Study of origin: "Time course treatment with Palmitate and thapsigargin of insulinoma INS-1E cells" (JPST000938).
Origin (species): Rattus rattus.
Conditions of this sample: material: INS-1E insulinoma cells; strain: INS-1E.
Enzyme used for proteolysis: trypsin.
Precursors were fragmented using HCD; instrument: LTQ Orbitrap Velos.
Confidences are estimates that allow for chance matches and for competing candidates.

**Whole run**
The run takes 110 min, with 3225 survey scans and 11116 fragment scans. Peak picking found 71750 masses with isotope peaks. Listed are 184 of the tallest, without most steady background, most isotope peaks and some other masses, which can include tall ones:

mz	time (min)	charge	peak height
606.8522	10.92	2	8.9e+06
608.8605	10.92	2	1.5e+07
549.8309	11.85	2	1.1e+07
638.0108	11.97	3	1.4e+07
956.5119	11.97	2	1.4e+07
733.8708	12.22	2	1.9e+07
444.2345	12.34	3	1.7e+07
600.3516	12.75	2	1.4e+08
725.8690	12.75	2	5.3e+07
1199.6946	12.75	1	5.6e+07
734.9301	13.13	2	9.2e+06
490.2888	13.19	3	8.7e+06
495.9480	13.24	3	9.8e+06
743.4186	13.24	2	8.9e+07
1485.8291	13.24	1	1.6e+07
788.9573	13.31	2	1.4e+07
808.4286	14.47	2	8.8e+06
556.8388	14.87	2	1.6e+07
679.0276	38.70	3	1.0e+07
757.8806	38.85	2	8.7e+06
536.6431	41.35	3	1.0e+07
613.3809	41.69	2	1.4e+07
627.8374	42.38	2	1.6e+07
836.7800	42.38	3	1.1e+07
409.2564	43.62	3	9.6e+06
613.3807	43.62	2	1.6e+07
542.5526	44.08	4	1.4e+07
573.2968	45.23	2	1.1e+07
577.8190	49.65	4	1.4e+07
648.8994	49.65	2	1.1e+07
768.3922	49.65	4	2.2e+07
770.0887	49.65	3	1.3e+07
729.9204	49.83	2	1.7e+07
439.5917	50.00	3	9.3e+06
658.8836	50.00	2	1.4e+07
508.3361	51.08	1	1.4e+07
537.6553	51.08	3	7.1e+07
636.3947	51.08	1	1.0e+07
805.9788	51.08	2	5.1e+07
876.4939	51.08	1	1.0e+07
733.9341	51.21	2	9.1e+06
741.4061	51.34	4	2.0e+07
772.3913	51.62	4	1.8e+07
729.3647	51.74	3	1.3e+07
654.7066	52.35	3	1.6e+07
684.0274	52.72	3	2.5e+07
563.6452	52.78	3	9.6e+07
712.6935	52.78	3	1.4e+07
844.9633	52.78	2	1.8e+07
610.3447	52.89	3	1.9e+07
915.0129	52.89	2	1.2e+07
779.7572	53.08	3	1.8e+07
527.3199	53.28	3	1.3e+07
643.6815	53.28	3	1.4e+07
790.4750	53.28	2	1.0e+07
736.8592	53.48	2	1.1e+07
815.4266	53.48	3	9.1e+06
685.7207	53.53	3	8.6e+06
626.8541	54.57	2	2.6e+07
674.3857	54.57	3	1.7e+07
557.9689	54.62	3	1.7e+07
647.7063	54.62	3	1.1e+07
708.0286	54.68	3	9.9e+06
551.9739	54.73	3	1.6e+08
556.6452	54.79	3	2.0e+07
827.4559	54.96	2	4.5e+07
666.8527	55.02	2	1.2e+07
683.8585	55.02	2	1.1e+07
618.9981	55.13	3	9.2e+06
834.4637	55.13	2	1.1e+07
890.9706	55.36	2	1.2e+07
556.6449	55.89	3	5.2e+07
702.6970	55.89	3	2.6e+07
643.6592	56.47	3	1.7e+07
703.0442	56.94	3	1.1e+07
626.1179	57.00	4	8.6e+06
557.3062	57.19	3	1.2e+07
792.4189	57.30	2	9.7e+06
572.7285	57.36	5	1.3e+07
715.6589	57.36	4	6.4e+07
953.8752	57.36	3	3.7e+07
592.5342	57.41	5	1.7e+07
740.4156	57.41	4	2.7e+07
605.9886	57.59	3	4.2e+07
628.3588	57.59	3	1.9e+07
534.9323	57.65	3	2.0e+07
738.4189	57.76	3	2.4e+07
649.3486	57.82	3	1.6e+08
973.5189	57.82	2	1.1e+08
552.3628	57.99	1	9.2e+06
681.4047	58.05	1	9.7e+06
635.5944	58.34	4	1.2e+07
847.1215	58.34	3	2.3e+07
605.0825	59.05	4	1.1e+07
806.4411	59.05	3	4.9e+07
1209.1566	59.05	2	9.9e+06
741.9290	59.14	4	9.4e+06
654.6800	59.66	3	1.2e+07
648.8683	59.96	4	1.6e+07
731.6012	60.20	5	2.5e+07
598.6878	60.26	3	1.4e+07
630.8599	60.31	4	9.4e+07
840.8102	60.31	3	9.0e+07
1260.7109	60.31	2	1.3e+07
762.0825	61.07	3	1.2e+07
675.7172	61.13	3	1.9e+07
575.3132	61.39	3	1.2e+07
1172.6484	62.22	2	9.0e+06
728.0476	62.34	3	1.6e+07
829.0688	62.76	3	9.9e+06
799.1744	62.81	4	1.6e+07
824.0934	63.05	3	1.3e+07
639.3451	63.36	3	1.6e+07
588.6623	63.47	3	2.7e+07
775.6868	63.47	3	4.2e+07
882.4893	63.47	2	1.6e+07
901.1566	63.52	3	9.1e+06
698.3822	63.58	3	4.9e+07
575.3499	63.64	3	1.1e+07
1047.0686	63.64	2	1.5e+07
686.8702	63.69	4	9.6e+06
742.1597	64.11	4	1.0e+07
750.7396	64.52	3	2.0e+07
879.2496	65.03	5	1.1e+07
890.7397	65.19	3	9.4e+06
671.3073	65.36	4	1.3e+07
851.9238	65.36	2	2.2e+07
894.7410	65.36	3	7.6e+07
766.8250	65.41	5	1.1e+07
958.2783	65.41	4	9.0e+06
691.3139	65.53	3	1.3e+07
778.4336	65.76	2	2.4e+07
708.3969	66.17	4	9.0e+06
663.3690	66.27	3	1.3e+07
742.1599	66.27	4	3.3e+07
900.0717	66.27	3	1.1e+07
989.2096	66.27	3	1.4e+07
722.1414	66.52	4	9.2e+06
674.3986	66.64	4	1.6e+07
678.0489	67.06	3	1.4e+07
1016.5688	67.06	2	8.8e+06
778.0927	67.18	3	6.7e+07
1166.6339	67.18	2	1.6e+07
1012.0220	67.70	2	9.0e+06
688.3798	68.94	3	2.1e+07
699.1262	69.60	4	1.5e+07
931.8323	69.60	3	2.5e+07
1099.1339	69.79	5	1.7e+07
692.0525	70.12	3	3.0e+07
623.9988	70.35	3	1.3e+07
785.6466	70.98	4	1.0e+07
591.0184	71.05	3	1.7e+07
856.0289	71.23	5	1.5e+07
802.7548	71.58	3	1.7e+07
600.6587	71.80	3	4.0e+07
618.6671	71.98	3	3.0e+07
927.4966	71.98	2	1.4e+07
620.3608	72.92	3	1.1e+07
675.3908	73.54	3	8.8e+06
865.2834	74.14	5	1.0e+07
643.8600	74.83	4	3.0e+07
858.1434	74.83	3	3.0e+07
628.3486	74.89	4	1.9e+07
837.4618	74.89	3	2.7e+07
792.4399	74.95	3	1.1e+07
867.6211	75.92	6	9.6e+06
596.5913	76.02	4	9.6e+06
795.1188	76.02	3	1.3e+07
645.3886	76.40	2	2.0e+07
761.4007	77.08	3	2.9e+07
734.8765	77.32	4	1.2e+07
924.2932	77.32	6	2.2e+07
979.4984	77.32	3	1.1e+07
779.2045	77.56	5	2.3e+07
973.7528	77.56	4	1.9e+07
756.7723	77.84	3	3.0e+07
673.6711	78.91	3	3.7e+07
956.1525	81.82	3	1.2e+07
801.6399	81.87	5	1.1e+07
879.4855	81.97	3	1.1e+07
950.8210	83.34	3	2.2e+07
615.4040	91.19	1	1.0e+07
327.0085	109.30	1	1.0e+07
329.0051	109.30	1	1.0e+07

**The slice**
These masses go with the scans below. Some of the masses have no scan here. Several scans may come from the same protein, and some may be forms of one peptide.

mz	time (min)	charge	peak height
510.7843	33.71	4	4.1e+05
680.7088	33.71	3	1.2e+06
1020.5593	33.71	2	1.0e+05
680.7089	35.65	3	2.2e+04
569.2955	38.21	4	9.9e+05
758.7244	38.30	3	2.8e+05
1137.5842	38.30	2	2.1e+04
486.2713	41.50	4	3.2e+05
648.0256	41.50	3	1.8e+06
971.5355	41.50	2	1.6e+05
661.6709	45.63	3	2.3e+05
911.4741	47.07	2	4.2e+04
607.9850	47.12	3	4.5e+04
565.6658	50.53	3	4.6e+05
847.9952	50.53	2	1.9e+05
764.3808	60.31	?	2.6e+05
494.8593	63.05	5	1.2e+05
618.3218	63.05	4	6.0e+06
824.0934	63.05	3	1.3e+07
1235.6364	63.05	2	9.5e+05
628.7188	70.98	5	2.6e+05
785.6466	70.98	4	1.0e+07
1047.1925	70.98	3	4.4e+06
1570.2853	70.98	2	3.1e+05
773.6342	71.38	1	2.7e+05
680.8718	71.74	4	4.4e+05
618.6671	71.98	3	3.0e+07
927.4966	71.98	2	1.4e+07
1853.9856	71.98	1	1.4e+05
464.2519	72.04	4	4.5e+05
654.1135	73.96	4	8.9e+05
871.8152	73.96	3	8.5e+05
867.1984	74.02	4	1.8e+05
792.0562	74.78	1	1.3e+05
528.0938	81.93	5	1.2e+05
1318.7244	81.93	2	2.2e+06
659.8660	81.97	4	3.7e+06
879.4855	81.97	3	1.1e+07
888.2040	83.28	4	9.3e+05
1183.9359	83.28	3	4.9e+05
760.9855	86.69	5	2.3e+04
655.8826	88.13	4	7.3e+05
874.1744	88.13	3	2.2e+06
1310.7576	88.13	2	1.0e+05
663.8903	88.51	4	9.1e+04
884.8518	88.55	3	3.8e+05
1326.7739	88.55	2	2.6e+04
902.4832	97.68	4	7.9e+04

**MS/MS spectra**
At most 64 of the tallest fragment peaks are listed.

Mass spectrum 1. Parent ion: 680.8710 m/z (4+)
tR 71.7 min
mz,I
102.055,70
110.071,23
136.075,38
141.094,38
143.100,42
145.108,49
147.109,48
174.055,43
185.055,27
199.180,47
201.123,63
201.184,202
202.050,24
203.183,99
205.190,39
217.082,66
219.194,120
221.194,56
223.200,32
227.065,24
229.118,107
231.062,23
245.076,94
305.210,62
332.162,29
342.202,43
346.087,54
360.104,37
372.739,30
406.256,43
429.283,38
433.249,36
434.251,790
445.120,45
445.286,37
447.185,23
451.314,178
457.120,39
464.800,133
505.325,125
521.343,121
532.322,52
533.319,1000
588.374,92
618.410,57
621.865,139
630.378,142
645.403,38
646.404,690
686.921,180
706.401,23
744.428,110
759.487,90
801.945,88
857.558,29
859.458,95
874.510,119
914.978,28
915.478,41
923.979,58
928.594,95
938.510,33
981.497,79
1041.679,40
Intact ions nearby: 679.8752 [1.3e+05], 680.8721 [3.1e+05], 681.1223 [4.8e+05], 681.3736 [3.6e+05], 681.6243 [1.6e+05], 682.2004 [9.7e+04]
Call: (itraq8)-EVLLDEDDDLW(diox)IALRHK(itraq8) - strong
Assigned peaks: E immonium at 102.055 | H immonium at 110.071 | internal LD-CO at 201.123 | internal DE-CO at 217.082 | internal DE-H2O at 227.065 | internal LD at 229.118 | internal DD at 231.062 | internal DE at 245.076 | whole tag at 305.210 | internal LW(diox) at 332.162 | internal LLD at 342.202 | internal DDD at 346.087 | internal DED at 360.104 | y3++ at 372.739 | a1 at 406.256 | y4++ at 429.283 | b1 at 434.251 | internal DLW(diox) at 447.185 | y1 at 451.314 | y5++ at 464.800 | a2 at 505.325 | y6++ at 521.343 | b2 at 533.319 | y2 at 588.374 | a3 at 618.410 | y7-NH3++ at 621.865 | y7++ at 630.378 | b3 at 646.404 | y8++ at 686.921 | y9++ at 744.428 | b4 at 759.487 | y10++ at 801.945 | y4 at 857.558 | y11++ at 859.458 | b5 at 874.510 | y12-H2O++ at 914.978 | y12-H2O++ 13C at 915.478 | y12++ at 923.979 | y5 at 928.594 | y13++ at 981.497 | y6 at 1041.679

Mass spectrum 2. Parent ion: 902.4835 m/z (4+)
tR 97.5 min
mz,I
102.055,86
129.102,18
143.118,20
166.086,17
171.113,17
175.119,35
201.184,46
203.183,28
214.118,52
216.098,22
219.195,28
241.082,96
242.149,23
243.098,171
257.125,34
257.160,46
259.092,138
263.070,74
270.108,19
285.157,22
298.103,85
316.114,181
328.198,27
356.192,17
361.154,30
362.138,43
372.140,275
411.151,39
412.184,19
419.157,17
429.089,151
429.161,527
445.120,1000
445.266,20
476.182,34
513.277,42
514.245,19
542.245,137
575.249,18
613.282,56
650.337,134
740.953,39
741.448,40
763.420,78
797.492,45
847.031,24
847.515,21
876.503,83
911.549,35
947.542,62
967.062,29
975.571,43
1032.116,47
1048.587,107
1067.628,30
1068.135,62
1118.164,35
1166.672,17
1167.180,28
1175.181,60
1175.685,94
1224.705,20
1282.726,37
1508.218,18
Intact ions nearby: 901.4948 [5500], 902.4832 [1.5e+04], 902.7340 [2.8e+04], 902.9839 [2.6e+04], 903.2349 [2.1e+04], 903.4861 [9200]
Call: (ac)-AEEGIAAGGVMDINTALQEVPK(itraq8)TALIHDGLAR - weak
Assigned peaks: E immonium at 102.055 | y1 at 175.119 | internal GGV at 214.118 | internal GIA at 242.149 | b2 at 243.098 | internal AAGG at 257.125 | internal AGGV at 285.157 | internal EEG-H2O at 298.103 | internal EEG at 316.114 | b3 at 372.140 | b4-H2O at 411.151 | b4 at 429.161 | y5-H2O at 513.277 | a5 at 514.245 | b5 at 542.245 | b6 at 613.282 | y6-H2O at 650.337 | y11-H2O++ at 740.953 | y11-H2O++ 13C at 741.448 | y7-H2O at 763.420 | y8-H2O at 876.503 | y9-H2O at 947.542 | y10-H2O at 1048.587

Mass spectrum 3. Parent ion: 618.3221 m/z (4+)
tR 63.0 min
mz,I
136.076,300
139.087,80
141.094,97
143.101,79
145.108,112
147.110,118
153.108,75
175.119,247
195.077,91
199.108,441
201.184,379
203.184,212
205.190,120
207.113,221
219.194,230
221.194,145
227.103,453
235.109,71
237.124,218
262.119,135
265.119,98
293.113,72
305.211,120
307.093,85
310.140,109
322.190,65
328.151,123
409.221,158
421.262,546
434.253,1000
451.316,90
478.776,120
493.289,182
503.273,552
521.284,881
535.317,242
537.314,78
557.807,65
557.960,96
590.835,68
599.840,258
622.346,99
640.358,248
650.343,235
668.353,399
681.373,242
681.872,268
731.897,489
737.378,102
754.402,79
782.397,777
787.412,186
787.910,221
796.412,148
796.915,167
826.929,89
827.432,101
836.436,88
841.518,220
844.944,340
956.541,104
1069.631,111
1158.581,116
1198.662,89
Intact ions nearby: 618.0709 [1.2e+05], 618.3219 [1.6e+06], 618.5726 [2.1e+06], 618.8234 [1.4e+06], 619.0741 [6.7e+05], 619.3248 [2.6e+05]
Call: (itraq8)-ESFNPETYELDK(itraq8)SFR - very strong
Assigned peaks: Y immonium at 136.076 | y1 at 175.119 | internal PE-CO at 199.108 | internal SF-CO at 207.113 | internal PE at 227.103 | internal SF at 235.109 | internal TY-CO at 237.124 | internal FN at 262.119 | internal TY at 265.119 | internal YE at 293.113 | whole tag at 305.211 | internal PET-H2O at 310.140 | y2 at 322.190 | internal PET at 328.151 | y3 at 409.221 | y4++ at 421.262 | b1 at 434.253 | y5++ at 478.776 | a2 at 493.289 | b2-H2O at 503.273 | b2 at 521.284 | y6++ at 535.317 | y7-H2O++ at 590.835 | y7++ at 599.840 | a3 at 640.358 | b3-H2O at 650.343 | b3 at 668.353 | y8++ at 681.373 | y8++ 13C at 681.872 | y9++ at 731.897 | a4 at 754.402 | b4 at 782.397 | y10-H2O++ at 787.412 | y10-NH3++ at 787.910 | y10++ at 796.412 | y10++ 13C at 796.915 | y11-NH3++ at 836.436 | y4 at 841.518 | y11++ at 844.944 | y5 at 956.541 | y6 at 1069.631 | y7 at 1198.662

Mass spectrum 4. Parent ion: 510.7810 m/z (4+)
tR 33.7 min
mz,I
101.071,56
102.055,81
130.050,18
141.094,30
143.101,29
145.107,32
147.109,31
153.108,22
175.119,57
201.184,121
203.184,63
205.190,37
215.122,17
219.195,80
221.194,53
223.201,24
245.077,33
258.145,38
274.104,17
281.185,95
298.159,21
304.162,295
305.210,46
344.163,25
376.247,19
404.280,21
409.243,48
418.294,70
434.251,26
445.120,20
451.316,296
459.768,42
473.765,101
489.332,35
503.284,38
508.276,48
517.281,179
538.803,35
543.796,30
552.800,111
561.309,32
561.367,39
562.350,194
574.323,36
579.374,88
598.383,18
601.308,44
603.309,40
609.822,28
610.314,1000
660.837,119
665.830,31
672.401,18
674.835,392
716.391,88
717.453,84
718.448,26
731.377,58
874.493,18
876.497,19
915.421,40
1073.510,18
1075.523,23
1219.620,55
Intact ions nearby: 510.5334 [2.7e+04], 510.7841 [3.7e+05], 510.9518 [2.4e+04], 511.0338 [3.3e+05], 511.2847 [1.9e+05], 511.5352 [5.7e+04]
Call: (itraq8)-ERVQESADELQK(itraq8) - strong
Assigned peaks: Q immonium at 101.071 | E immonium at 102.055 | internal DE at 245.077 | internal SAD at 274.104 | whole tag at 305.210 | b4++ at 409.243 | b1 at 434.251 | y1 at 451.316 | b5++ at 473.765 | b6-H2O++ at 508.276 | b6++ at 517.281 | y7-H2O++ at 538.803 | b7-H2O++ at 543.796 | b7++ at 552.800 | y2-H2O at 561.367 | y2 at 579.374 | b8-H2O++ at 601.308 | b8++ at 610.314 | b9-H2O++ at 665.830 | b3-NH3 at 672.401 | b9++ at 674.835 | b10++ at 731.377 | b8 at 1219.620

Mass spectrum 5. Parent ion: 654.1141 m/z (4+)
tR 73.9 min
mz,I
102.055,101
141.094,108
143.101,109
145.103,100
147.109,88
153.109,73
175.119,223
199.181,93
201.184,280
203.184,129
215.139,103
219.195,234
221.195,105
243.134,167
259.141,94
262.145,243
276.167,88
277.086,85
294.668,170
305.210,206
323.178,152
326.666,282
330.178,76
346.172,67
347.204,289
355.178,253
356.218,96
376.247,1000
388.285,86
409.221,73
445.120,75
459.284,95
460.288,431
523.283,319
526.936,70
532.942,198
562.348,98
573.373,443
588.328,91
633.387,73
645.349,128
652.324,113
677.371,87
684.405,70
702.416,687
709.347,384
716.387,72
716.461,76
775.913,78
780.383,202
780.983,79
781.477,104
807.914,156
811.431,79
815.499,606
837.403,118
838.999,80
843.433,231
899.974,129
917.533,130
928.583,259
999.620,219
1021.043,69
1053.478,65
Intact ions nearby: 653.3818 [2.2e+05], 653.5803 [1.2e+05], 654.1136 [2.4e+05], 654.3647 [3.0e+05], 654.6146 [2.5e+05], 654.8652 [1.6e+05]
Call: (itraq8)-AM(ox)EGAGTDEK(itraq8)ALIEILATR - very strong
Assigned peaks: E immonium at 102.055 | y1 at 175.119 | internal IE-CO at 215.139 | internal IE at 243.134 | y2-NH3 at 259.141 | y2 at 276.167 | internal M(ox)E at 277.086 | whole tag at 305.210 | y3-NH3 at 330.178 | y3 at 347.204 | internal LIE at 356.218 | b1 at 376.247 | b2-CH4SO at 459.284 | y4 at 460.288 | b2 at 523.283 | internal EK(itraq8) at 562.348 | y5 at 573.373 | b3-CH4SO at 588.328 | internal EK(itraq8)A at 633.387 | b4-CH4SO at 645.349 | b3 at 652.324 | internal DEK(itraq8) at 677.371 | y6-H2O at 684.405 | y6 at 702.416 | b4 at 709.347 | b5-CH4SO at 716.387 | y10++ at 716.461 | b5 at 780.383 | y11++ at 780.983 | y11++ 13C at 781.477 | b10++ at 807.914 | y7 at 815.499 | b6 at 837.403 | b11++ at 843.433 | b12++ at 899.974 | y14++ at 917.533 | y8 at 928.583 | y9 at 999.620 | b14++ at 1021.043 | b8 at 1053.478

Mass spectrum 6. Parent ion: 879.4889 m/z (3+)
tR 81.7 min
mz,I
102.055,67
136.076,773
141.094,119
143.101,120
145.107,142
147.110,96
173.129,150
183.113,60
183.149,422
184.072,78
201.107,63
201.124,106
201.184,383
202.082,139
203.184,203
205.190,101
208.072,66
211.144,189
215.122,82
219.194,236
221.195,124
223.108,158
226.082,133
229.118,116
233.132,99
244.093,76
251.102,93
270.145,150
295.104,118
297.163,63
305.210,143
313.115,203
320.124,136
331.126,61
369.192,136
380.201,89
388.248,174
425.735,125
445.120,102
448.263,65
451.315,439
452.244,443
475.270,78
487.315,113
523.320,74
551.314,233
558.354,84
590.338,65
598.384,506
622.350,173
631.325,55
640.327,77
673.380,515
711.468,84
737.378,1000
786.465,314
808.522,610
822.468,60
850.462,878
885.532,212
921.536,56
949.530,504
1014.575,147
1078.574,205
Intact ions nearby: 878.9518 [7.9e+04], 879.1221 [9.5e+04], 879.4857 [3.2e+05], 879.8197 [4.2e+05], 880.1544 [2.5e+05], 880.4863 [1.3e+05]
Call: (itraq8)-M(ox)VADLVENSYSISVPIFK(itraq8) - very strong
Assigned peaks: E immonium at 102.055 | Y immonium at 136.076 | internal SI-CO at 173.129 | internal SI-H2O at 183.113 | internal PI-CO at 183.149 | internal NS-H2O at 184.072 | internal SI at 201.124 | internal NS at 202.082 | internal PI at 211.144 | internal SY-CO at 223.108 | internal EN-H2O at 226.082 | internal DL at 229.118 | internal EN at 244.093 | internal SY at 251.102 | whole tag at 305.210 | internal ENS-H2O at 313.115 | internal ENS at 331.126 | y1 at 451.315 | b1 at 452.244 | b2-CH4SO at 487.315 | a2 at 523.320 | b2 at 551.314 | b3-CH4SO at 558.354 | y2 at 598.384 | b3 at 622.350 | b4-CH4SO at 673.380 | y3 at 711.468 | b4 at 737.378 | b5-CH4SO at 786.465 | y4 at 808.522 | a5 at 822.468 | b5 at 850.462 | b6-CH4SO at 885.532 | a6 at 921.536 | b6 at 949.530 | b7-CH4SO at 1014.575 | b7 at 1078.574

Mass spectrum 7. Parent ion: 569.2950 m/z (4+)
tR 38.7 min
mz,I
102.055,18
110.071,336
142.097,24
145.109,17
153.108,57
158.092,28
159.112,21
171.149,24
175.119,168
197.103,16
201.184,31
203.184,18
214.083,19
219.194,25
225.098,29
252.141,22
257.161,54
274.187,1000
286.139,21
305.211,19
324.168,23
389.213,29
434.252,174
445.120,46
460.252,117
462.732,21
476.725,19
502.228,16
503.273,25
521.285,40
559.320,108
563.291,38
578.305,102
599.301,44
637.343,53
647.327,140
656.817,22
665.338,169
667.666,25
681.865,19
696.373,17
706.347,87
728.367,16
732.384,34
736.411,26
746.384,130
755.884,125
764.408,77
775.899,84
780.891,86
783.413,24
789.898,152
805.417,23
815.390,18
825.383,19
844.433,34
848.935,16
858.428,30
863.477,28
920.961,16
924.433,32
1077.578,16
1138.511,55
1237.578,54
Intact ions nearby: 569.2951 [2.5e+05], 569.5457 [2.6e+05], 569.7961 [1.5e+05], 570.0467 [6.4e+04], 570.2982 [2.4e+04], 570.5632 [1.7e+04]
Call: (itraq8)-ESGSVVVDREESHVADVR - very strong
Assigned peaks: E immonium at 102.055 | H immonium at 110.071 | y1-NH3 at 158.092 | y1 at 175.119 | internal SH-CO at 197.103 | internal SH at 225.098 | y2-NH3 at 257.161 | y2 at 274.187 | internal VAD at 286.139 | whole tag at 305.211 | internal SHV at 324.168 | y3 at 389.213 | b1 at 434.252 | y4 at 460.252 | internal REES at 502.228 | b2-H2O at 503.273 | b2 at 521.285 | y5 at 559.320 | b3 at 578.305 | y10++ at 599.301 | a4 at 637.343 | b4-H2O at 647.327 | y11++ at 656.817 | b4 at 665.338 | b16+++ at 667.666 | b10++ at 681.865 | y6 at 696.373 | y12++ at 706.347 | a5 at 736.411 | b11++ at 746.384 | y13++ at 755.884 | b5 at 764.408 | b12-H2O++ at 780.891 | y7 at 783.413 | b12++ at 789.898 | y14++ at 805.417 | y15++ at 848.935 | b13++ at 858.428 | b6 at 863.477 | y17++ at 920.961 | b8 at 1077.578

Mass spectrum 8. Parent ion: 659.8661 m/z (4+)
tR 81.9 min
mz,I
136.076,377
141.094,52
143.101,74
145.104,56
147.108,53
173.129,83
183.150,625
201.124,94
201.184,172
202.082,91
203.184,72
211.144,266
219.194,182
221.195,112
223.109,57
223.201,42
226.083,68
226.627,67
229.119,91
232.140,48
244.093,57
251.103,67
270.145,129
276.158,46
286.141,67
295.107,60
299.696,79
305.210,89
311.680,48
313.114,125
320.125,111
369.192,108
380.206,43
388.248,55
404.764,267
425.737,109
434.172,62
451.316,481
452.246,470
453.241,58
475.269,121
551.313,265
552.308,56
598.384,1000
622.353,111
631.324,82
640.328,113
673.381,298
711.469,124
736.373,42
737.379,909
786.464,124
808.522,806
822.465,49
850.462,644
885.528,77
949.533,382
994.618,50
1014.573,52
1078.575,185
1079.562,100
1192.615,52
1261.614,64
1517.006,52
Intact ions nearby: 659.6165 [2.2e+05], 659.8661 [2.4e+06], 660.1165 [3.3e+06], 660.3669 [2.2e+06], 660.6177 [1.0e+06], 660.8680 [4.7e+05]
The same neutral mass as scan 6, at another charge and at about the same time. Shared peaks include scan 6's b4, b5, b6, b7, y1, y2, y3 and y4.
Call: (itraq8)-M(ox)VADLVENSYSISVPIFK(itraq8) - very strong
Assigned peaks: Y immonium at 136.076 | internal SI-CO at 173.129 | internal PI-CO at 183.150 | internal SI at 201.124 | internal NS at 202.082 | internal PI at 211.144 | internal SY-CO at 223.109 | internal EN-H2O at 226.083 | internal DL at 229.119 | internal EN at 244.093 | internal SY at 251.103 | internal VAD at 286.141 | y2++ at 299.696 | whole tag at 305.210 | y4++ at 404.764 | y1 at 451.316 | b1 at 452.246 | b1 13C at 453.241 | b2 at 551.313 | b2 13C at 552.308 | y2 at 598.384 | b3 at 622.353 | b4-CH4SO at 673.381 | y3 at 711.469 | b4 at 737.379 | b5-CH4SO at 786.464 | y4 at 808.522 | a5 at 822.465 | b5 at 850.462 | b6-CH4SO at 885.528 | b6 at 949.533 | y6 at 994.618 | b7-CH4SO at 1014.573 | b7 at 1078.575 | b7 13C at 1079.562 | b8 at 1192.615

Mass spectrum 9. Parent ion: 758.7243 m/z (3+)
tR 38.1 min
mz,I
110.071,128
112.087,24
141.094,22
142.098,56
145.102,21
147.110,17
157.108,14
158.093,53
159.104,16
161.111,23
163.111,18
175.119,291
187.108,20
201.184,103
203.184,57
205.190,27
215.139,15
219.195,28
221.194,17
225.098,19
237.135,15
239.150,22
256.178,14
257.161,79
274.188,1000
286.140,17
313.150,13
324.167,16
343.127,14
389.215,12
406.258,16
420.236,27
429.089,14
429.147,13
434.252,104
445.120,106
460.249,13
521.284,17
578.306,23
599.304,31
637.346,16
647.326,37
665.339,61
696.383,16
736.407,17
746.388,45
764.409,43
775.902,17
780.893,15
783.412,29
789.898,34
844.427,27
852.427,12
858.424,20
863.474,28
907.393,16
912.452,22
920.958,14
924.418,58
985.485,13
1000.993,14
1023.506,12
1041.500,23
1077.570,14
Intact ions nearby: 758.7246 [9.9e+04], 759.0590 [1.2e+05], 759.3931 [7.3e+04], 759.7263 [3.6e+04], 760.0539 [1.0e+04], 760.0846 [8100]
The same neutral mass as scan 7, at another charge. The peaks in common include scan 7's y1, y2, y3, y4, y6, y7, y10++ and y17++.
Call: (itraq8)-ESGSVVVDREESHVADVR - very strong
Assigned peaks: H immonium at 110.071 | R-NH3 immonium at 112.087 | y1-H2O at 157.108 | y1-NH3 at 158.093 | y1 at 175.119 | internal SV at 187.108 | internal SH at 225.098 | internal HV at 237.135 | y2-H2O at 256.178 | y2-NH3 at 257.161 | y2 at 274.188 | internal VAD at 286.140 | internal SHV at 324.167 | y3 at 389.215 | a1 at 406.258 | b1 at 434.252 | y4 at 460.249 | b2 at 521.284 | b3 at 578.306 | y10++ at 599.304 | a4 at 637.346 | b4-H2O at 647.326 | b4 at 665.339 | y6 at 696.383 | a5 at 736.407 | b11++ at 746.388 | b5 at 764.409 | b12-H2O++ at 780.893 | y7 at 783.412 | b12++ at 789.898 | b13++ at 858.424 | b6 at 863.474 | y8 at 912.452 | y17++ at 920.958 | b16++ at 1000.993 | y9 at 1041.500 | b8 at 1077.570

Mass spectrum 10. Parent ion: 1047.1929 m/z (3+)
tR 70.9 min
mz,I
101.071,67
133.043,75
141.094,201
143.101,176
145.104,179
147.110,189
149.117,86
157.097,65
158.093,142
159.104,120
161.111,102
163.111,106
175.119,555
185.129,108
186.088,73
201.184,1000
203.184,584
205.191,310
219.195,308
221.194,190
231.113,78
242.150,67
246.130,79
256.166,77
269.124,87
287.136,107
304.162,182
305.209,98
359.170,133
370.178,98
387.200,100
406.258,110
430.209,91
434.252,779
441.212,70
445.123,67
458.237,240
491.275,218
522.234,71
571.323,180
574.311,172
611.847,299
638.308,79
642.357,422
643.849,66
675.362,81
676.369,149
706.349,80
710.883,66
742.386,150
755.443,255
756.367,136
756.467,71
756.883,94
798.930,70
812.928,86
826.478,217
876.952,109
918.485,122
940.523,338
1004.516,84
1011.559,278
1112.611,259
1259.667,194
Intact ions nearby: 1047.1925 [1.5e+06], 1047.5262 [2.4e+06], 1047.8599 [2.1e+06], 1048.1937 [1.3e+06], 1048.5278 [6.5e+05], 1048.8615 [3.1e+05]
Call: (itraq8)-EGM(ox)TK(itraq8)DEC(cam)LQFTANALALAM(ox)ER - strong
Assigned peaks: Q immonium at 101.071 | C(cam) immonium at 133.043 | y1-NH3 at 158.093 | y1 at 175.119 | internal ALA at 256.166 | y2-NH3 at 287.136 | y2 at 304.162 | whole tag at 305.209 | y3-CH4SO at 387.200 | a1 at 406.258 | b1 at 434.252 | y4-CH4SO at 458.237 | b2 at 491.275 | y4 at 522.234 | y5-CH4SO at 571.323 | b3-CH4SO at 574.311 | b3 at 638.308 | y6-CH4SO at 642.357 | b6++ at 643.849 | b4-CH4SO at 675.362 | y6 at 706.349 | y7-CH4SO at 755.443 | y8-CH4SO at 826.478 | y9-CH4SO at 940.523 | y9 at 1004.516 | y10-CH4SO at 1011.559 | y11-CH4SO at 1112.611 | y12-CH4SO at 1259.667

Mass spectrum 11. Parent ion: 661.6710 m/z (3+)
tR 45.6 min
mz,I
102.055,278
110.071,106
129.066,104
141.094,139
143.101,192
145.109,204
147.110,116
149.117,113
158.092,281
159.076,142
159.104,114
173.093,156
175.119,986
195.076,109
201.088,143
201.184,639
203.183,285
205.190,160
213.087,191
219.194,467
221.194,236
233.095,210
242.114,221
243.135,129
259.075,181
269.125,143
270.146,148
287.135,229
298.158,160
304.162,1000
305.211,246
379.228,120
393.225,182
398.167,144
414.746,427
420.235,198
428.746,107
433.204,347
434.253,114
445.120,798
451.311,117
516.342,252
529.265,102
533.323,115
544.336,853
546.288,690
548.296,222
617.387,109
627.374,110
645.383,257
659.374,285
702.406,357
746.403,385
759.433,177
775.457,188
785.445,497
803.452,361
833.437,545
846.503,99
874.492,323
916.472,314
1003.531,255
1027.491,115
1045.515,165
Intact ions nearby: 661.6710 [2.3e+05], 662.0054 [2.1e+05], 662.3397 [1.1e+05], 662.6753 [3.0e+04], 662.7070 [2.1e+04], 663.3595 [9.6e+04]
Call: unassigned

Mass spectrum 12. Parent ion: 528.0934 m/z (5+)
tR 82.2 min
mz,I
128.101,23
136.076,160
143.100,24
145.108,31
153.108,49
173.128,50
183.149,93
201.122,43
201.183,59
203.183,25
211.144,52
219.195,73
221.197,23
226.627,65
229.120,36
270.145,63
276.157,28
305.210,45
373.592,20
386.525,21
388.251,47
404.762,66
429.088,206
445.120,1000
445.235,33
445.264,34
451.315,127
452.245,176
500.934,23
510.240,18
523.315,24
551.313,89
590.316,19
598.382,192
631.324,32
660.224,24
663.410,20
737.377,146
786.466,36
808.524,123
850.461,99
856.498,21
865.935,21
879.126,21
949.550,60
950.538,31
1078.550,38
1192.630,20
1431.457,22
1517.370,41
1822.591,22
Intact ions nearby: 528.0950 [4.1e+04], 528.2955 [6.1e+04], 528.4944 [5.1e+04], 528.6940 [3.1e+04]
The same neutral mass as scan 8, at another charge and at about the same time. Recurring here: that scan's b2, b4, b5, b8, y1, y2, y4 and y4++.
Call: (itraq8)-M(ox)VADLVENSYSISVPIFK(itraq8) - very strong
Assigned peaks: Y immonium at 136.076 | whole tag at 305.210 | y4++ at 404.762 | y1 at 451.315 | b1 at 452.245 | a2 at 523.315 | b2 at 551.313 | y2 at 598.382 | b4 at 737.377 | b5-CH4SO at 786.466 | y4 at 808.524 | b5 at 850.461 | y14++ at 950.538 | b8 at 1192.630

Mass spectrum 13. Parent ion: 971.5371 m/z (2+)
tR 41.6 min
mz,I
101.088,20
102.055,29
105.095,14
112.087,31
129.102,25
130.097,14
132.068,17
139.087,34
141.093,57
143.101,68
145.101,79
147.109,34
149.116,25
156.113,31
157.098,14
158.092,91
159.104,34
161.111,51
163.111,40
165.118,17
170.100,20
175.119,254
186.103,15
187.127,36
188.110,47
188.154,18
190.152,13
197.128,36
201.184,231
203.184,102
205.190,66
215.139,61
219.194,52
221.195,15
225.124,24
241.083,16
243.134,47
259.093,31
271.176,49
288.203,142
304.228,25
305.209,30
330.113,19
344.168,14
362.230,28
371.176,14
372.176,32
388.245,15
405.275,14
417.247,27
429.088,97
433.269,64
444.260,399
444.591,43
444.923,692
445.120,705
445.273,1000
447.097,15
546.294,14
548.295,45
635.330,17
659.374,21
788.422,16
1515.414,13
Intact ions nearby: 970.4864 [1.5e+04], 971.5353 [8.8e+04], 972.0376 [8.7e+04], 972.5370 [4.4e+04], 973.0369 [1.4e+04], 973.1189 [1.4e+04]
Call: (itraq8)-QDSSK(itraq8)ELEELR - strong
Assigned peaks: E immonium at 102.055 | R-NH3 immonium at 112.087 | y1-NH3 at 158.092 | y1 at 175.119 | y2-NH3 at 271.176 | y2 at 288.203 | whole tag at 305.209 | a1 at 405.275 | y3 at 417.247 | b1 at 433.269 | y4 at 546.294 | b2 at 548.295 | b3 at 635.330 | y5 at 659.374 | y6 at 788.422

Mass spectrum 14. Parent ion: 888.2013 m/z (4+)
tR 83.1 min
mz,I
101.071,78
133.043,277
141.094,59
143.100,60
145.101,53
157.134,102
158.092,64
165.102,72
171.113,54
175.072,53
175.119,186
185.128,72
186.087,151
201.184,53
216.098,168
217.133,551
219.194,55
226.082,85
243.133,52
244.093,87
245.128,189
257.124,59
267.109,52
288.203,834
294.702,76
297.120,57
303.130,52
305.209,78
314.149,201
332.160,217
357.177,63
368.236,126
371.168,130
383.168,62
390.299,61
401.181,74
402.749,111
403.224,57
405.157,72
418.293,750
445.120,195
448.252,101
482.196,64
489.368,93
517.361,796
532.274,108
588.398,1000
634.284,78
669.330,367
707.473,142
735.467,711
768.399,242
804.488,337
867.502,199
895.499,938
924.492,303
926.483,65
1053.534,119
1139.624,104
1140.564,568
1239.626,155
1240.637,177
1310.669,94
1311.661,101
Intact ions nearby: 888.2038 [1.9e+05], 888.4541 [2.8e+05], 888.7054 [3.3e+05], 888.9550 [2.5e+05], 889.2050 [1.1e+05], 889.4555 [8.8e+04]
Call: (itraq8)-LVAFC(cam)PFSSSQVALENANAVSEGVVHEDLR - very strong
Assigned peaks: Q immonium at 101.071 | C(cam) immonium at 133.043 | internal AL-CO at 157.134 | y1-NH3 at 158.092 | internal VA at 171.113 | internal SS at 175.072 | y1 at 175.119 | internal AL at 185.128 | internal NA at 186.087 | internal SQ at 216.098 | internal PF-CO at 217.133 | internal EN-H2O at 226.082 | internal LE at 243.133 | internal EN at 244.093 | internal PF at 245.128 | internal ANA at 257.124 | internal HE at 267.109 | y2 at 288.203 | internal SSQ at 303.130 | whole tag at 305.209 | internal PFS-H2O at 314.149 | internal PFS at 332.160 | internal LEN at 357.177 | internal NANA at 371.168 | a1 at 390.299 | y3 at 403.224 | internal FC(cam)P at 405.157 | b1 at 418.293 | a2 at 489.368 | b2 at 517.361 | y4 at 532.274 | b3 at 588.398 | internal PFSSSQ at 634.284 | y5 at 669.330 | a4 at 707.473 | b4 at 735.467 | y6 at 768.399 | a5 at 867.502 | b5 at 895.499 | y8 at 924.492 | y9 at 1053.534 | b7 at 1139.624 | y10 at 1140.564 | y11 at 1239.626 | y11 13C at 1240.637 | y12 at 1310.669 | y12 13C at 1311.661

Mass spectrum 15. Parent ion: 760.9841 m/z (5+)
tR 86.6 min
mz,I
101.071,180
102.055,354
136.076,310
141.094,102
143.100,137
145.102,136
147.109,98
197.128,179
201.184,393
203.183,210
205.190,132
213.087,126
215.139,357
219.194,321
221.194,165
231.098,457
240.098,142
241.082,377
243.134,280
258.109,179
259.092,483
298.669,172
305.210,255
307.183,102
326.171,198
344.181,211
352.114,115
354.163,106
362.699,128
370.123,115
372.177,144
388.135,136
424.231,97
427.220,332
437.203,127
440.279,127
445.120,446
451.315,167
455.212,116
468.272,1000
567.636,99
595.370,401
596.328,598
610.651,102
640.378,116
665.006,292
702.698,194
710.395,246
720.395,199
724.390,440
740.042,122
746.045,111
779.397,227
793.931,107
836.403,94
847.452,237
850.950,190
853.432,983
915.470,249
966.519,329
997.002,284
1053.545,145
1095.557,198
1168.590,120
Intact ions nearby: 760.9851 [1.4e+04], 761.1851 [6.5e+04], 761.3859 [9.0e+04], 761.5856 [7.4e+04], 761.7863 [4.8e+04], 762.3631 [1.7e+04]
Call: (itraq8)-YQQELEEEITELYENFC(cam)K(itraq8)HNGSK(itraq8) - strong
Assigned peaks: Q immonium at 101.071 | E immonium at 102.055 | Y immonium at 136.076 | whole tag at 305.210 | internal EIT-H2O at 326.171 | internal EIT at 344.181 | internal ELE-H2O at 354.163 | internal EEE-H2O at 370.123 | internal ELE at 372.177 | internal EEE at 388.135 | a1 at 440.279 | y1 at 451.315 | b1 at 468.272 | y3 at 595.370 | b2 at 596.328 | b3 at 724.390 | b4-NH3 at 836.403 | b4 at 853.432 | b5 at 966.519 | b6 at 1095.557

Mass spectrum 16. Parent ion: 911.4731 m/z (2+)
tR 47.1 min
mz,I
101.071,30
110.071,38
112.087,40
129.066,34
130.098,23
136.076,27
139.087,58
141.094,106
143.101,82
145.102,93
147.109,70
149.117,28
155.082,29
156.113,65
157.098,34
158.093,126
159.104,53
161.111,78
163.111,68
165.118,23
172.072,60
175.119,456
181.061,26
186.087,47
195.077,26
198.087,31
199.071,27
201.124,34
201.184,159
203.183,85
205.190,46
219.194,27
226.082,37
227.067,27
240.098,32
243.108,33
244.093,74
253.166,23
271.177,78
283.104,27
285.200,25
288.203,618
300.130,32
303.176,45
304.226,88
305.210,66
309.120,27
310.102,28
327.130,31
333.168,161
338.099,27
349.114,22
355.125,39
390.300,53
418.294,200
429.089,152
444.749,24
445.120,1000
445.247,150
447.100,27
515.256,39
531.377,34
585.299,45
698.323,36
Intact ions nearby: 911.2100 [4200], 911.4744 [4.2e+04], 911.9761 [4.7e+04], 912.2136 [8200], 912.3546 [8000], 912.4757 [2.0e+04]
Call: (itraq8)-ILANGQM(ox)NEQDIR - strong
Assigned peaks: Q immonium at 101.071 | R-NH3 immonium at 112.087 | y1-NH3 at 158.093 | y1 at 175.119 | internal ANG at 243.108 | y2-NH3 at 271.177 | y2 at 288.203 | internal NGQ at 300.130 | whole tag at 305.210 | a1 at 390.300 | b1 at 418.294 | b2 at 531.377

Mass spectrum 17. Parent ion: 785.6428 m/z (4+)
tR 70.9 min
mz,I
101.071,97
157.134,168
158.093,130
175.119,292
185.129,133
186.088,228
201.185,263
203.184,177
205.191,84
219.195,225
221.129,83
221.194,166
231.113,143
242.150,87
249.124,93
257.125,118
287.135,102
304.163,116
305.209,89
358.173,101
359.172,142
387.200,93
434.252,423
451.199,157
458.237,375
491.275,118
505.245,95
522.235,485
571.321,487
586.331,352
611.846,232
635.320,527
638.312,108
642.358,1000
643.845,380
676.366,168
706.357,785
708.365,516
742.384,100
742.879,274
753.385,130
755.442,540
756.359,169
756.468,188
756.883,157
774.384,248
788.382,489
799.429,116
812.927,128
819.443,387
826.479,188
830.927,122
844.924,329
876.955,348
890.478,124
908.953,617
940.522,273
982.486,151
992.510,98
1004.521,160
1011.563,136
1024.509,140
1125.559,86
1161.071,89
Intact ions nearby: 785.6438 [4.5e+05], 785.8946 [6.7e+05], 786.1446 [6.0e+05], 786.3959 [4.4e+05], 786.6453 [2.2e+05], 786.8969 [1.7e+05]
Same neutral mass as scan 10, at another charge and at about the same time. Recurring here: scan 10's b2, b3, b6++, y1, y2, y4, y6 and y9.
Call: (itraq8)-EGM(ox)TK(itraq8)DEC(cam)LQFTANALALAM(ox)ER - very strong
Assigned peaks: Q immonium at 101.071 | internal AL-CO at 157.134 | y1-NH3 at 158.093 | y1 at 175.119 | internal AL at 185.129 | internal AN at 186.088 | internal FT-CO at 221.129 | internal FT-H2O at 231.113 | internal LQ at 242.150 | internal FT at 249.124 | internal ANA at 257.125 | y2-NH3 at 287.135 | y2 at 304.163 | whole tag at 305.209 | internal TANA at 358.173 | y3-CH4SO at 387.200 | b1 at 434.252 | y3 at 451.199 | y4-CH4SO at 458.237 | b2 at 491.275 | y4 at 522.235 | y5-CH4SO at 571.321 | b5++ at 586.331 | y5 at 635.320 | b3 at 638.312 | y6-CH4SO at 642.358 | b6++ at 643.845 | y6 at 706.357 | b7++ at 708.365 | y7-CH4SO at 755.442 | y14-NH3++ at 774.384 | b8++ at 788.382 | y7 at 819.443 | y8-CH4SO at 826.479 | b9++ at 844.924 | y8 at 890.478 | b10++ at 908.953 | y9-CH4SO at 940.522 | b11++ at 982.486 | y9 at 1004.521 | y10-CH4SO at 1011.563 | b12-NH3++ at 1024.509 | b14++ at 1125.559 | b15++ at 1161.071

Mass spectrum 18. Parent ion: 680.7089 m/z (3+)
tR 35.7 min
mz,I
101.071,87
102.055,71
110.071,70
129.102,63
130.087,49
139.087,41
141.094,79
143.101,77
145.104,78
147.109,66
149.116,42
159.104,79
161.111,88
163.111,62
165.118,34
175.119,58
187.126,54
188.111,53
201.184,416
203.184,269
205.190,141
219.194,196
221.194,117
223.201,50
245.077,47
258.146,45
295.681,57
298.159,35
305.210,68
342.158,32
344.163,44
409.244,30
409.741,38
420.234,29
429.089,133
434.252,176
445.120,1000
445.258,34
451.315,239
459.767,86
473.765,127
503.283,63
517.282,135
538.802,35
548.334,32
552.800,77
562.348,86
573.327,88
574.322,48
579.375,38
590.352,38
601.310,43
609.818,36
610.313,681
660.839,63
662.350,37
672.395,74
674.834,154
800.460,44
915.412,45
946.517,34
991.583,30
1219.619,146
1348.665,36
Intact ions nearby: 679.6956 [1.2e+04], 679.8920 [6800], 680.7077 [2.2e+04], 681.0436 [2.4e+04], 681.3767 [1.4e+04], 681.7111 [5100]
Same neutral mass as scan 4, in a different charge state, but 2 min later. Shared peaks include that scan's b5++, b6++, b7++, b8, b8++, b9++, y1 and y2.
Call: (itraq8)-ERVQESADELQK(itraq8) - very strong
Assigned peaks: Q immonium at 101.071 | E immonium at 102.055 | b2++ at 295.681 | whole tag at 305.210 | b4++ at 409.244 | b1 at 434.252 | y1 at 451.315 | b5++ at 473.765 | b6++ at 517.282 | y7-H2O++ at 538.802 | b7++ at 552.800 | b2-NH3 at 573.327 | b2-NH3 13C at 574.322 | y2 at 579.375 | b2 at 590.352 | b8-H2O++ at 601.310 | b8++ at 610.313 | b3-NH3 at 672.395 | b9++ at 674.834 | b4-NH3 at 800.460 | b5 at 946.517 | b8 at 1219.619 | b9 at 1348.665

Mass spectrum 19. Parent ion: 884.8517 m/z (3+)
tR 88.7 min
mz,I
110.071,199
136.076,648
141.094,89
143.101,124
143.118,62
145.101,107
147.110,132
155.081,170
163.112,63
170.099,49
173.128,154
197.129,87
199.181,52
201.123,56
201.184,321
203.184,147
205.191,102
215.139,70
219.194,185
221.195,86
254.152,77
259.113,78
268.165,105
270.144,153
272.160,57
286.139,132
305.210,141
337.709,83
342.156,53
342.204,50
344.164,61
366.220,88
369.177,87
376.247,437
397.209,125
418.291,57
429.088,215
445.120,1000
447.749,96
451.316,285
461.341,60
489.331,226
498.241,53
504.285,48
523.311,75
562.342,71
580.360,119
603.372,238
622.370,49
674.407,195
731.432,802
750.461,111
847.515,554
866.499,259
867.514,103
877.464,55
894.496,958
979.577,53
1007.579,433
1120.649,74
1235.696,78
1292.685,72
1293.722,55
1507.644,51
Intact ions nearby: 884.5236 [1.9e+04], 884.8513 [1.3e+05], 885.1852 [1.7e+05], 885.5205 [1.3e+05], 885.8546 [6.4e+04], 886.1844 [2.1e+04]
Call: (itraq8)-ALNAGYILN(deam)GLTVSIPGLEK(itraq8) - strong
Assigned peaks: Y immonium at 136.076 | internal PG at 155.081 | internal TV-CO at 173.128 | internal LT-H2O at 197.129 | internal TV at 201.123 | internal LT at 215.139 | internal GLT-H2O at 254.152 | internal IPG at 268.165 | internal GLT at 272.160 | internal LN(deam)G at 286.139 | whole tag at 305.210 | internal ILN(deam) at 342.204 | b1 at 376.247 | internal PGLE at 397.209 | y1 at 451.316 | a2 at 461.341 | b2 at 489.331 | y2-H2O at 562.342 | y2 at 580.360 | b3 at 603.372 | b4 at 674.407 | b5 at 731.432 | y4 at 750.461 | y5 at 847.515 | a6 at 866.499 | a6 13C at 867.514 | b6-NH3 at 877.464 | b6 at 894.496 | a7 at 979.577 | b7 at 1007.579 | b8 at 1120.649 | b9 at 1235.696

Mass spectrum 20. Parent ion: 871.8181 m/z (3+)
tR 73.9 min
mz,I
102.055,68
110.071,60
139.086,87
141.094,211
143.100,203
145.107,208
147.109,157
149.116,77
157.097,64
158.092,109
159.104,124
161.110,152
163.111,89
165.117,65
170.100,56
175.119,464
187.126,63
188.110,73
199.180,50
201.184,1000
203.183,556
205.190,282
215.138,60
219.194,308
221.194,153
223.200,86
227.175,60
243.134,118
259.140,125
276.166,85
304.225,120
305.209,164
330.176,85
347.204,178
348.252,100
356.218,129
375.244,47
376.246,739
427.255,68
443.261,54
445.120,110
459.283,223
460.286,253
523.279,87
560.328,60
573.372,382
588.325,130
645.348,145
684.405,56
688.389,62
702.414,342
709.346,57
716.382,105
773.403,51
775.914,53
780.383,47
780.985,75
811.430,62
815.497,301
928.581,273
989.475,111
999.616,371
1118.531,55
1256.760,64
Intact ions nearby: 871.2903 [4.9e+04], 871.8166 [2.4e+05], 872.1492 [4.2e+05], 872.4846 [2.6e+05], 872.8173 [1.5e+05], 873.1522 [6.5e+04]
The same neutral mass as scan 5, in a different charge state and at about the same time. Shared peaks include scan 5's y3, y4, y5, y6, y7, y8, y9 and y11++.
Call: (itraq8)-AM(ox)EGAGTDEK(itraq8)ALIEILATR - very strong
Assigned peaks: E immonium at 102.055 | y1-NH3 at 158.092 | y1 at 175.119 | internal LI-CO at 199.180 | internal IE-CO at 215.138 | internal LI at 227.175 | internal IE at 243.134 | y2-NH3 at 259.140 | y2 at 276.166 | whole tag at 305.209 | y3-NH3 at 330.176 | y3 at 347.204 | a1 at 348.252 | internal LIE at 356.218 | b1 at 376.246 | internal ALIE at 427.255 | y4-NH3 at 443.261 | b2-CH4SO at 459.283 | y4 at 460.286 | b2 at 523.279 | y5 at 573.372 | b3-CH4SO at 588.325 | b4-CH4SO at 645.348 | y6-H2O at 684.405 | y6 at 702.414 | b4 at 709.346 | b5-CH4SO at 716.382 | b6-CH4SO at 773.403 | b5 at 780.383 | y11++ at 780.985 | y7 at 815.497 | y8 at 928.581 | b8-CH4SO at 989.475 | y9 at 999.616 | b9-CH4SO at 1118.531

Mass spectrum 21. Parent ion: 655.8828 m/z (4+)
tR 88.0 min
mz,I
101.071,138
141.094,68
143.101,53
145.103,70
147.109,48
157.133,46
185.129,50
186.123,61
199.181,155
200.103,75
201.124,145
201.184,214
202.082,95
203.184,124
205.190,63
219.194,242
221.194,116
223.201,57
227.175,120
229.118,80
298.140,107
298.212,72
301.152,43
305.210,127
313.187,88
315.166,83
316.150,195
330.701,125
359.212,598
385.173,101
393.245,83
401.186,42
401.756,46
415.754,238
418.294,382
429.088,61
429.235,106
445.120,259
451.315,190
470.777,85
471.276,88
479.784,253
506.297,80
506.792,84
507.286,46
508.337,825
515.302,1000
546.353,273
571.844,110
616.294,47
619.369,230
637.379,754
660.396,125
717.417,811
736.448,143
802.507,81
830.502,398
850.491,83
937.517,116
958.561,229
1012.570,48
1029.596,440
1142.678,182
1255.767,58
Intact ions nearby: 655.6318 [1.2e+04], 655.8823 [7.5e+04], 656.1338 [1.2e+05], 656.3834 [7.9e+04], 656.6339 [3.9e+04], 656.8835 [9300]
Call: (itraq8)-LQNGLQALLISDLSNVEGK(itraq8) - very strong
Assigned peaks: Q immonium at 101.071 | internal AL-CO at 157.133 | internal AL at 185.129 | internal LL-CO at 199.181 | internal QA at 200.103 | internal IS at 201.124 | internal SN at 202.082 | internal LL at 227.175 | internal DL at 229.118 | internal ISD-H2O at 298.140 | internal ALL at 298.212 | internal SNV at 301.152 | whole tag at 305.210 | internal LQA at 313.187 | internal LSN at 315.166 | internal ISD at 316.150 | b1 at 418.294 | internal LISD at 429.235 | y1 at 451.315 | y2 at 508.337 | b2 at 546.353 | y3-H2O at 619.369 | y3 at 637.379 | b3 at 660.396 | b4 at 717.417 | y4 at 736.448 | a5 at 802.507 | b5 at 830.502 | y5 at 850.491 | y6 at 937.517 | b6 at 958.561 | b7-NH3 at 1012.570 | b7 at 1029.596 | b8 at 1142.678 | b9 at 1255.767

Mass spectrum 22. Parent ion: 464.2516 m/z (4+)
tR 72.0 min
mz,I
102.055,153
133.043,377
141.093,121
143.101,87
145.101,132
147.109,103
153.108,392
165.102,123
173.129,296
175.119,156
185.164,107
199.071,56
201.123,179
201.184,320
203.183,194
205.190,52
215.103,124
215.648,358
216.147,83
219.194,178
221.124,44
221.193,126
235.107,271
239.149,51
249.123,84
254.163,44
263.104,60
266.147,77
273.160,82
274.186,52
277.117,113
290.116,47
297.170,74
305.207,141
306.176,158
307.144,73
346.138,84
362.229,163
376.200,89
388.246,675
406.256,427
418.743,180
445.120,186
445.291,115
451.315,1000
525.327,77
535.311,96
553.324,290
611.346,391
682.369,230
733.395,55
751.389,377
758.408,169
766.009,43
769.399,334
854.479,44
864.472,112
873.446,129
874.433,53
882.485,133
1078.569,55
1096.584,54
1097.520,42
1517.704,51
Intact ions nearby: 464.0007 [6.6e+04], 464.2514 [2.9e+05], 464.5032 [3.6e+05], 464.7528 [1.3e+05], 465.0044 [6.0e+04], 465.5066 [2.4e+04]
Call: (itraq8)-TFESLVDFC(cam)K(itraq8) - very strong
Assigned peaks: E immonium at 102.055 | C(cam) immonium at 133.043 | whole tag at 305.207 | y2++ at 306.176 | b1 at 406.256 | y1 at 451.315 | a2 at 525.327 | b2-H2O at 535.311 | b2 at 553.324 | y2 at 611.346 | b3 at 682.369 | b4-H2O at 751.389 | y3 at 758.408 | b4 at 769.399 | a5 at 854.479 | b5-H2O at 864.472 | y4 at 873.446 | b5 at 882.485 | b7-H2O at 1078.569 | b7 at 1096.584

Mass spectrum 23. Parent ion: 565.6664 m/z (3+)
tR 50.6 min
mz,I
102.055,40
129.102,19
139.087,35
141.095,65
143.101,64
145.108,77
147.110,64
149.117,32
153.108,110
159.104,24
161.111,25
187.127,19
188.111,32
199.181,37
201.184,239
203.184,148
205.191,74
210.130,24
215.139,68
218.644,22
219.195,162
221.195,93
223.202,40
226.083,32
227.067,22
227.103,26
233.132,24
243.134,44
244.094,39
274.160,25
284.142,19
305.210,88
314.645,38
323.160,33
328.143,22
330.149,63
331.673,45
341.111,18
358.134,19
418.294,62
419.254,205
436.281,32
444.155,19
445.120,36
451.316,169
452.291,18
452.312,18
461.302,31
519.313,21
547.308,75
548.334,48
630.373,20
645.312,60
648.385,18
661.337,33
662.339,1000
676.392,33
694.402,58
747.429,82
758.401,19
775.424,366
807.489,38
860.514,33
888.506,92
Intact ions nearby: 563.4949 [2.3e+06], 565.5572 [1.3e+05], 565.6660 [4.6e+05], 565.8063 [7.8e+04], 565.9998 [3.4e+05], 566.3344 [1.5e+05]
Call: (itraq8)-NQDLILENK(itraq8) - very strong
Assigned peaks: E immonium at 102.055 | internal LE-CO at 215.139 | internal LE at 243.134 | internal QD at 244.094 | whole tag at 305.210 | b1 at 419.254 | y1 at 451.316 | y1 13C at 452.312 | a2 at 519.313 | b2 at 547.308 | y2-NH3 at 548.334 | b3-NH3 at 645.312 | b3 at 662.339 | y3-H2O at 676.392 | y3 at 694.402 | a4 at 747.429 | b4-NH3 at 758.401 | b4 at 775.424 | y4 at 807.489 | a5 at 860.514 | b5 at 888.506

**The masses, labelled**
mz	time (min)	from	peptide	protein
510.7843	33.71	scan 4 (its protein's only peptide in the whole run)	(itraq8)-ERVQESADELQK(itraq8)	Arf5 (rests on one peptide)
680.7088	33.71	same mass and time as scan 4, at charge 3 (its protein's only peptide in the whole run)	(itraq8)-ERVQESADELQK(itraq8)	Arf5 (rests on one peptide)
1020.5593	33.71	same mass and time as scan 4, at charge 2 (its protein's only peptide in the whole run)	(itraq8)-ERVQESADELQK(itraq8)	Arf5 (rests on one peptide)
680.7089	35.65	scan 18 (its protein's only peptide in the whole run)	(itraq8)-ERVQESADELQK(itraq8)	Arf5 (rests on one peptide)
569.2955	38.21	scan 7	(itraq8)-ESGSVVVDREESHVADVR	Mia3
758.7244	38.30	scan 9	(itraq8)-ESGSVVVDREESHVADVR	Mia3
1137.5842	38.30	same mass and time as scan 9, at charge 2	(itraq8)-ESGSVVVDREESHVADVR	Mia3
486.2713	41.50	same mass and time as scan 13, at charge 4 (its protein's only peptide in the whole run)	(itraq8)-QDSSK(itraq8)ELEELR	Sart3 (rests on one peptide)
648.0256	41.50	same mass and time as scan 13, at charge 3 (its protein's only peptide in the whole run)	(itraq8)-QDSSK(itraq8)ELEELR	Sart3 (rests on one peptide)
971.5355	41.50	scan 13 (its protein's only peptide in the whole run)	(itraq8)-QDSSK(itraq8)ELEELR	Sart3 (rests on one peptide)
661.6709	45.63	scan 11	unknown	-
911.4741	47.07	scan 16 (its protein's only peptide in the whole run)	(itraq8)-ILANGQM(ox)NEQDIR	Map2k5 (rests on one peptide)
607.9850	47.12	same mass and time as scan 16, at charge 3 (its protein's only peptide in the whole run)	(itraq8)-ILANGQM(ox)NEQDIR	Map2k5 (rests on one peptide)
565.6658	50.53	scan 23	(itraq8)-NQDLILENK(itraq8)	Mia3
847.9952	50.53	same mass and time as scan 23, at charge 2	(itraq8)-NQDLILENK(itraq8)	Mia3
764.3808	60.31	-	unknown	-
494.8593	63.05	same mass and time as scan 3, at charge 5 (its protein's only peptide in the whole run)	(itraq8)-ESFNPETYELDK(itraq8)SFR	Sephs1 (rests on one peptide)
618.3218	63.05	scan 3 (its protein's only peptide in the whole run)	(itraq8)-ESFNPETYELDK(itraq8)SFR	Sephs1 (rests on one peptide)
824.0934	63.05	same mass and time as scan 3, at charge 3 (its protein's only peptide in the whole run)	(itraq8)-ESFNPETYELDK(itraq8)SFR	Sephs1 (rests on one peptide)
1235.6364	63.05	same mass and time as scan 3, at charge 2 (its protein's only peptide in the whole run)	(itraq8)-ESFNPETYELDK(itraq8)SFR	Sephs1 (rests on one peptide)
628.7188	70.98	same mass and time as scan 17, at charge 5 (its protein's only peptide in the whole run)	(itraq8)-EGM(ox)TK(itraq8)DEC(cam)LQFTANALALAM(ox)ER	Psmb6 (rests on one peptide)
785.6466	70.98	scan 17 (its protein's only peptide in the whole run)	(itraq8)-EGM(ox)TK(itraq8)DEC(cam)LQFTANALALAM(ox)ER	Psmb6 (rests on one peptide)
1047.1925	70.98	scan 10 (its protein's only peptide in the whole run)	(itraq8)-EGM(ox)TK(itraq8)DEC(cam)LQFTANALALAM(ox)ER	Psmb6 (rests on one peptide)
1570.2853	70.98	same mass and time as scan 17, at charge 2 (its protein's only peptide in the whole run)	(itraq8)-EGM(ox)TK(itraq8)DEC(cam)LQFTANALALAM(ox)ER	Psmb6 (rests on one peptide)
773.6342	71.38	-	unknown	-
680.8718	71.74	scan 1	(itraq8)-EVLLDEDDDLW(diox)IALRHK(itraq8)	Stxbp1
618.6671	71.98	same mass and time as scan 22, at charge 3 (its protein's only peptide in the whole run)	(itraq8)-TFESLVDFC(cam)K(itraq8)	Hadh (rests on one peptide)
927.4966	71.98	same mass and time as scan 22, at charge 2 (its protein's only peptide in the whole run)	(itraq8)-TFESLVDFC(cam)K(itraq8)	Hadh (rests on one peptide)
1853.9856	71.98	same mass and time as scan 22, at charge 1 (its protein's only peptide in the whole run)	(itraq8)-TFESLVDFC(cam)K(itraq8)	Hadh (rests on one peptide)
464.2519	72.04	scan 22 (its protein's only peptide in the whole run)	(itraq8)-TFESLVDFC(cam)K(itraq8)	Hadh (rests on one peptide)
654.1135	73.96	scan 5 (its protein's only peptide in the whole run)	(itraq8)-AM(ox)EGAGTDEK(itraq8)ALIEILATR	Anxa6 (rests on one peptide)
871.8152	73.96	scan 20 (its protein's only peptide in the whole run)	(itraq8)-AM(ox)EGAGTDEK(itraq8)ALIEILATR	Anxa6 (rests on one peptide)
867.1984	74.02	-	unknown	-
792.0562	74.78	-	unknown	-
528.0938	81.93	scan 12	(itraq8)-M(ox)VADLVENSYSISVPIFK(itraq8)	Hdlbp
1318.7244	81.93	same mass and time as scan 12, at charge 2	(itraq8)-M(ox)VADLVENSYSISVPIFK(itraq8)	Hdlbp
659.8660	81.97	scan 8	(itraq8)-M(ox)VADLVENSYSISVPIFK(itraq8)	Hdlbp
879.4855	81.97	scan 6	(itraq8)-M(ox)VADLVENSYSISVPIFK(itraq8)	Hdlbp
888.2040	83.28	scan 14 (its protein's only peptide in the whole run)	(itraq8)-LVAFC(cam)PFSSSQVALENANAVSEGVVHEDLR	Nop56 (rests on one peptide)
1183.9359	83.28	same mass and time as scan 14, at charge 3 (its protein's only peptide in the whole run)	(itraq8)-LVAFC(cam)PFSSSQVALENANAVSEGVVHEDLR	Nop56 (rests on one peptide)
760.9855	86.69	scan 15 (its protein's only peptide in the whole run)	(itraq8)-YQQELEEEITELYENFC(cam)K(itraq8)HNGSK(itraq8)	Atl3 (rests on one peptide)
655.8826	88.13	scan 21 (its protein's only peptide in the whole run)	(itraq8)-LQNGLQALLISDLSNVEGK(itraq8)	Nrdc (rests on one peptide)
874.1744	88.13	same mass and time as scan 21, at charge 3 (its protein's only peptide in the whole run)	(itraq8)-LQNGLQALLISDLSNVEGK(itraq8)	Nrdc (rests on one peptide)
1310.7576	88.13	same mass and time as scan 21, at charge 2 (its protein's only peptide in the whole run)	(itraq8)-LQNGLQALLISDLSNVEGK(itraq8)	Nrdc (rests on one peptide)
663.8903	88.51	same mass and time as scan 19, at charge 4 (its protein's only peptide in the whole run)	(itraq8)-ALNAGYILN(deam)GLTVSIPGLEK(itraq8)	Copg1 (rests on one peptide)
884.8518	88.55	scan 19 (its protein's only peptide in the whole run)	(itraq8)-ALNAGYILN(deam)GLTVSIPGLEK(itraq8)	Copg1 (rests on one peptide)
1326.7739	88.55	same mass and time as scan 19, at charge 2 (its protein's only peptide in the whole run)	(itraq8)-ALNAGYILN(deam)GLTVSIPGLEK(itraq8)	Copg1 (rests on one peptide)
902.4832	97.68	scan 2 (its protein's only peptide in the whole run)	(ac)-AEEGIAAGGVMDINTALQEVPK(itraq8)TALIHDGLAR (uncertain)	40S ribosomal protein S12 (D3ZG05), if the peptide is right (rests on one peptide)

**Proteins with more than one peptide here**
- Scans 7, 9 and 23: 2 peptides of MIA SH3 domain ER export factor 3 (Mia3, A0ABK0LMS4, Rattus norvegicus). These scans cover residues 790-807 and 1366-1374 of its 1968 residues.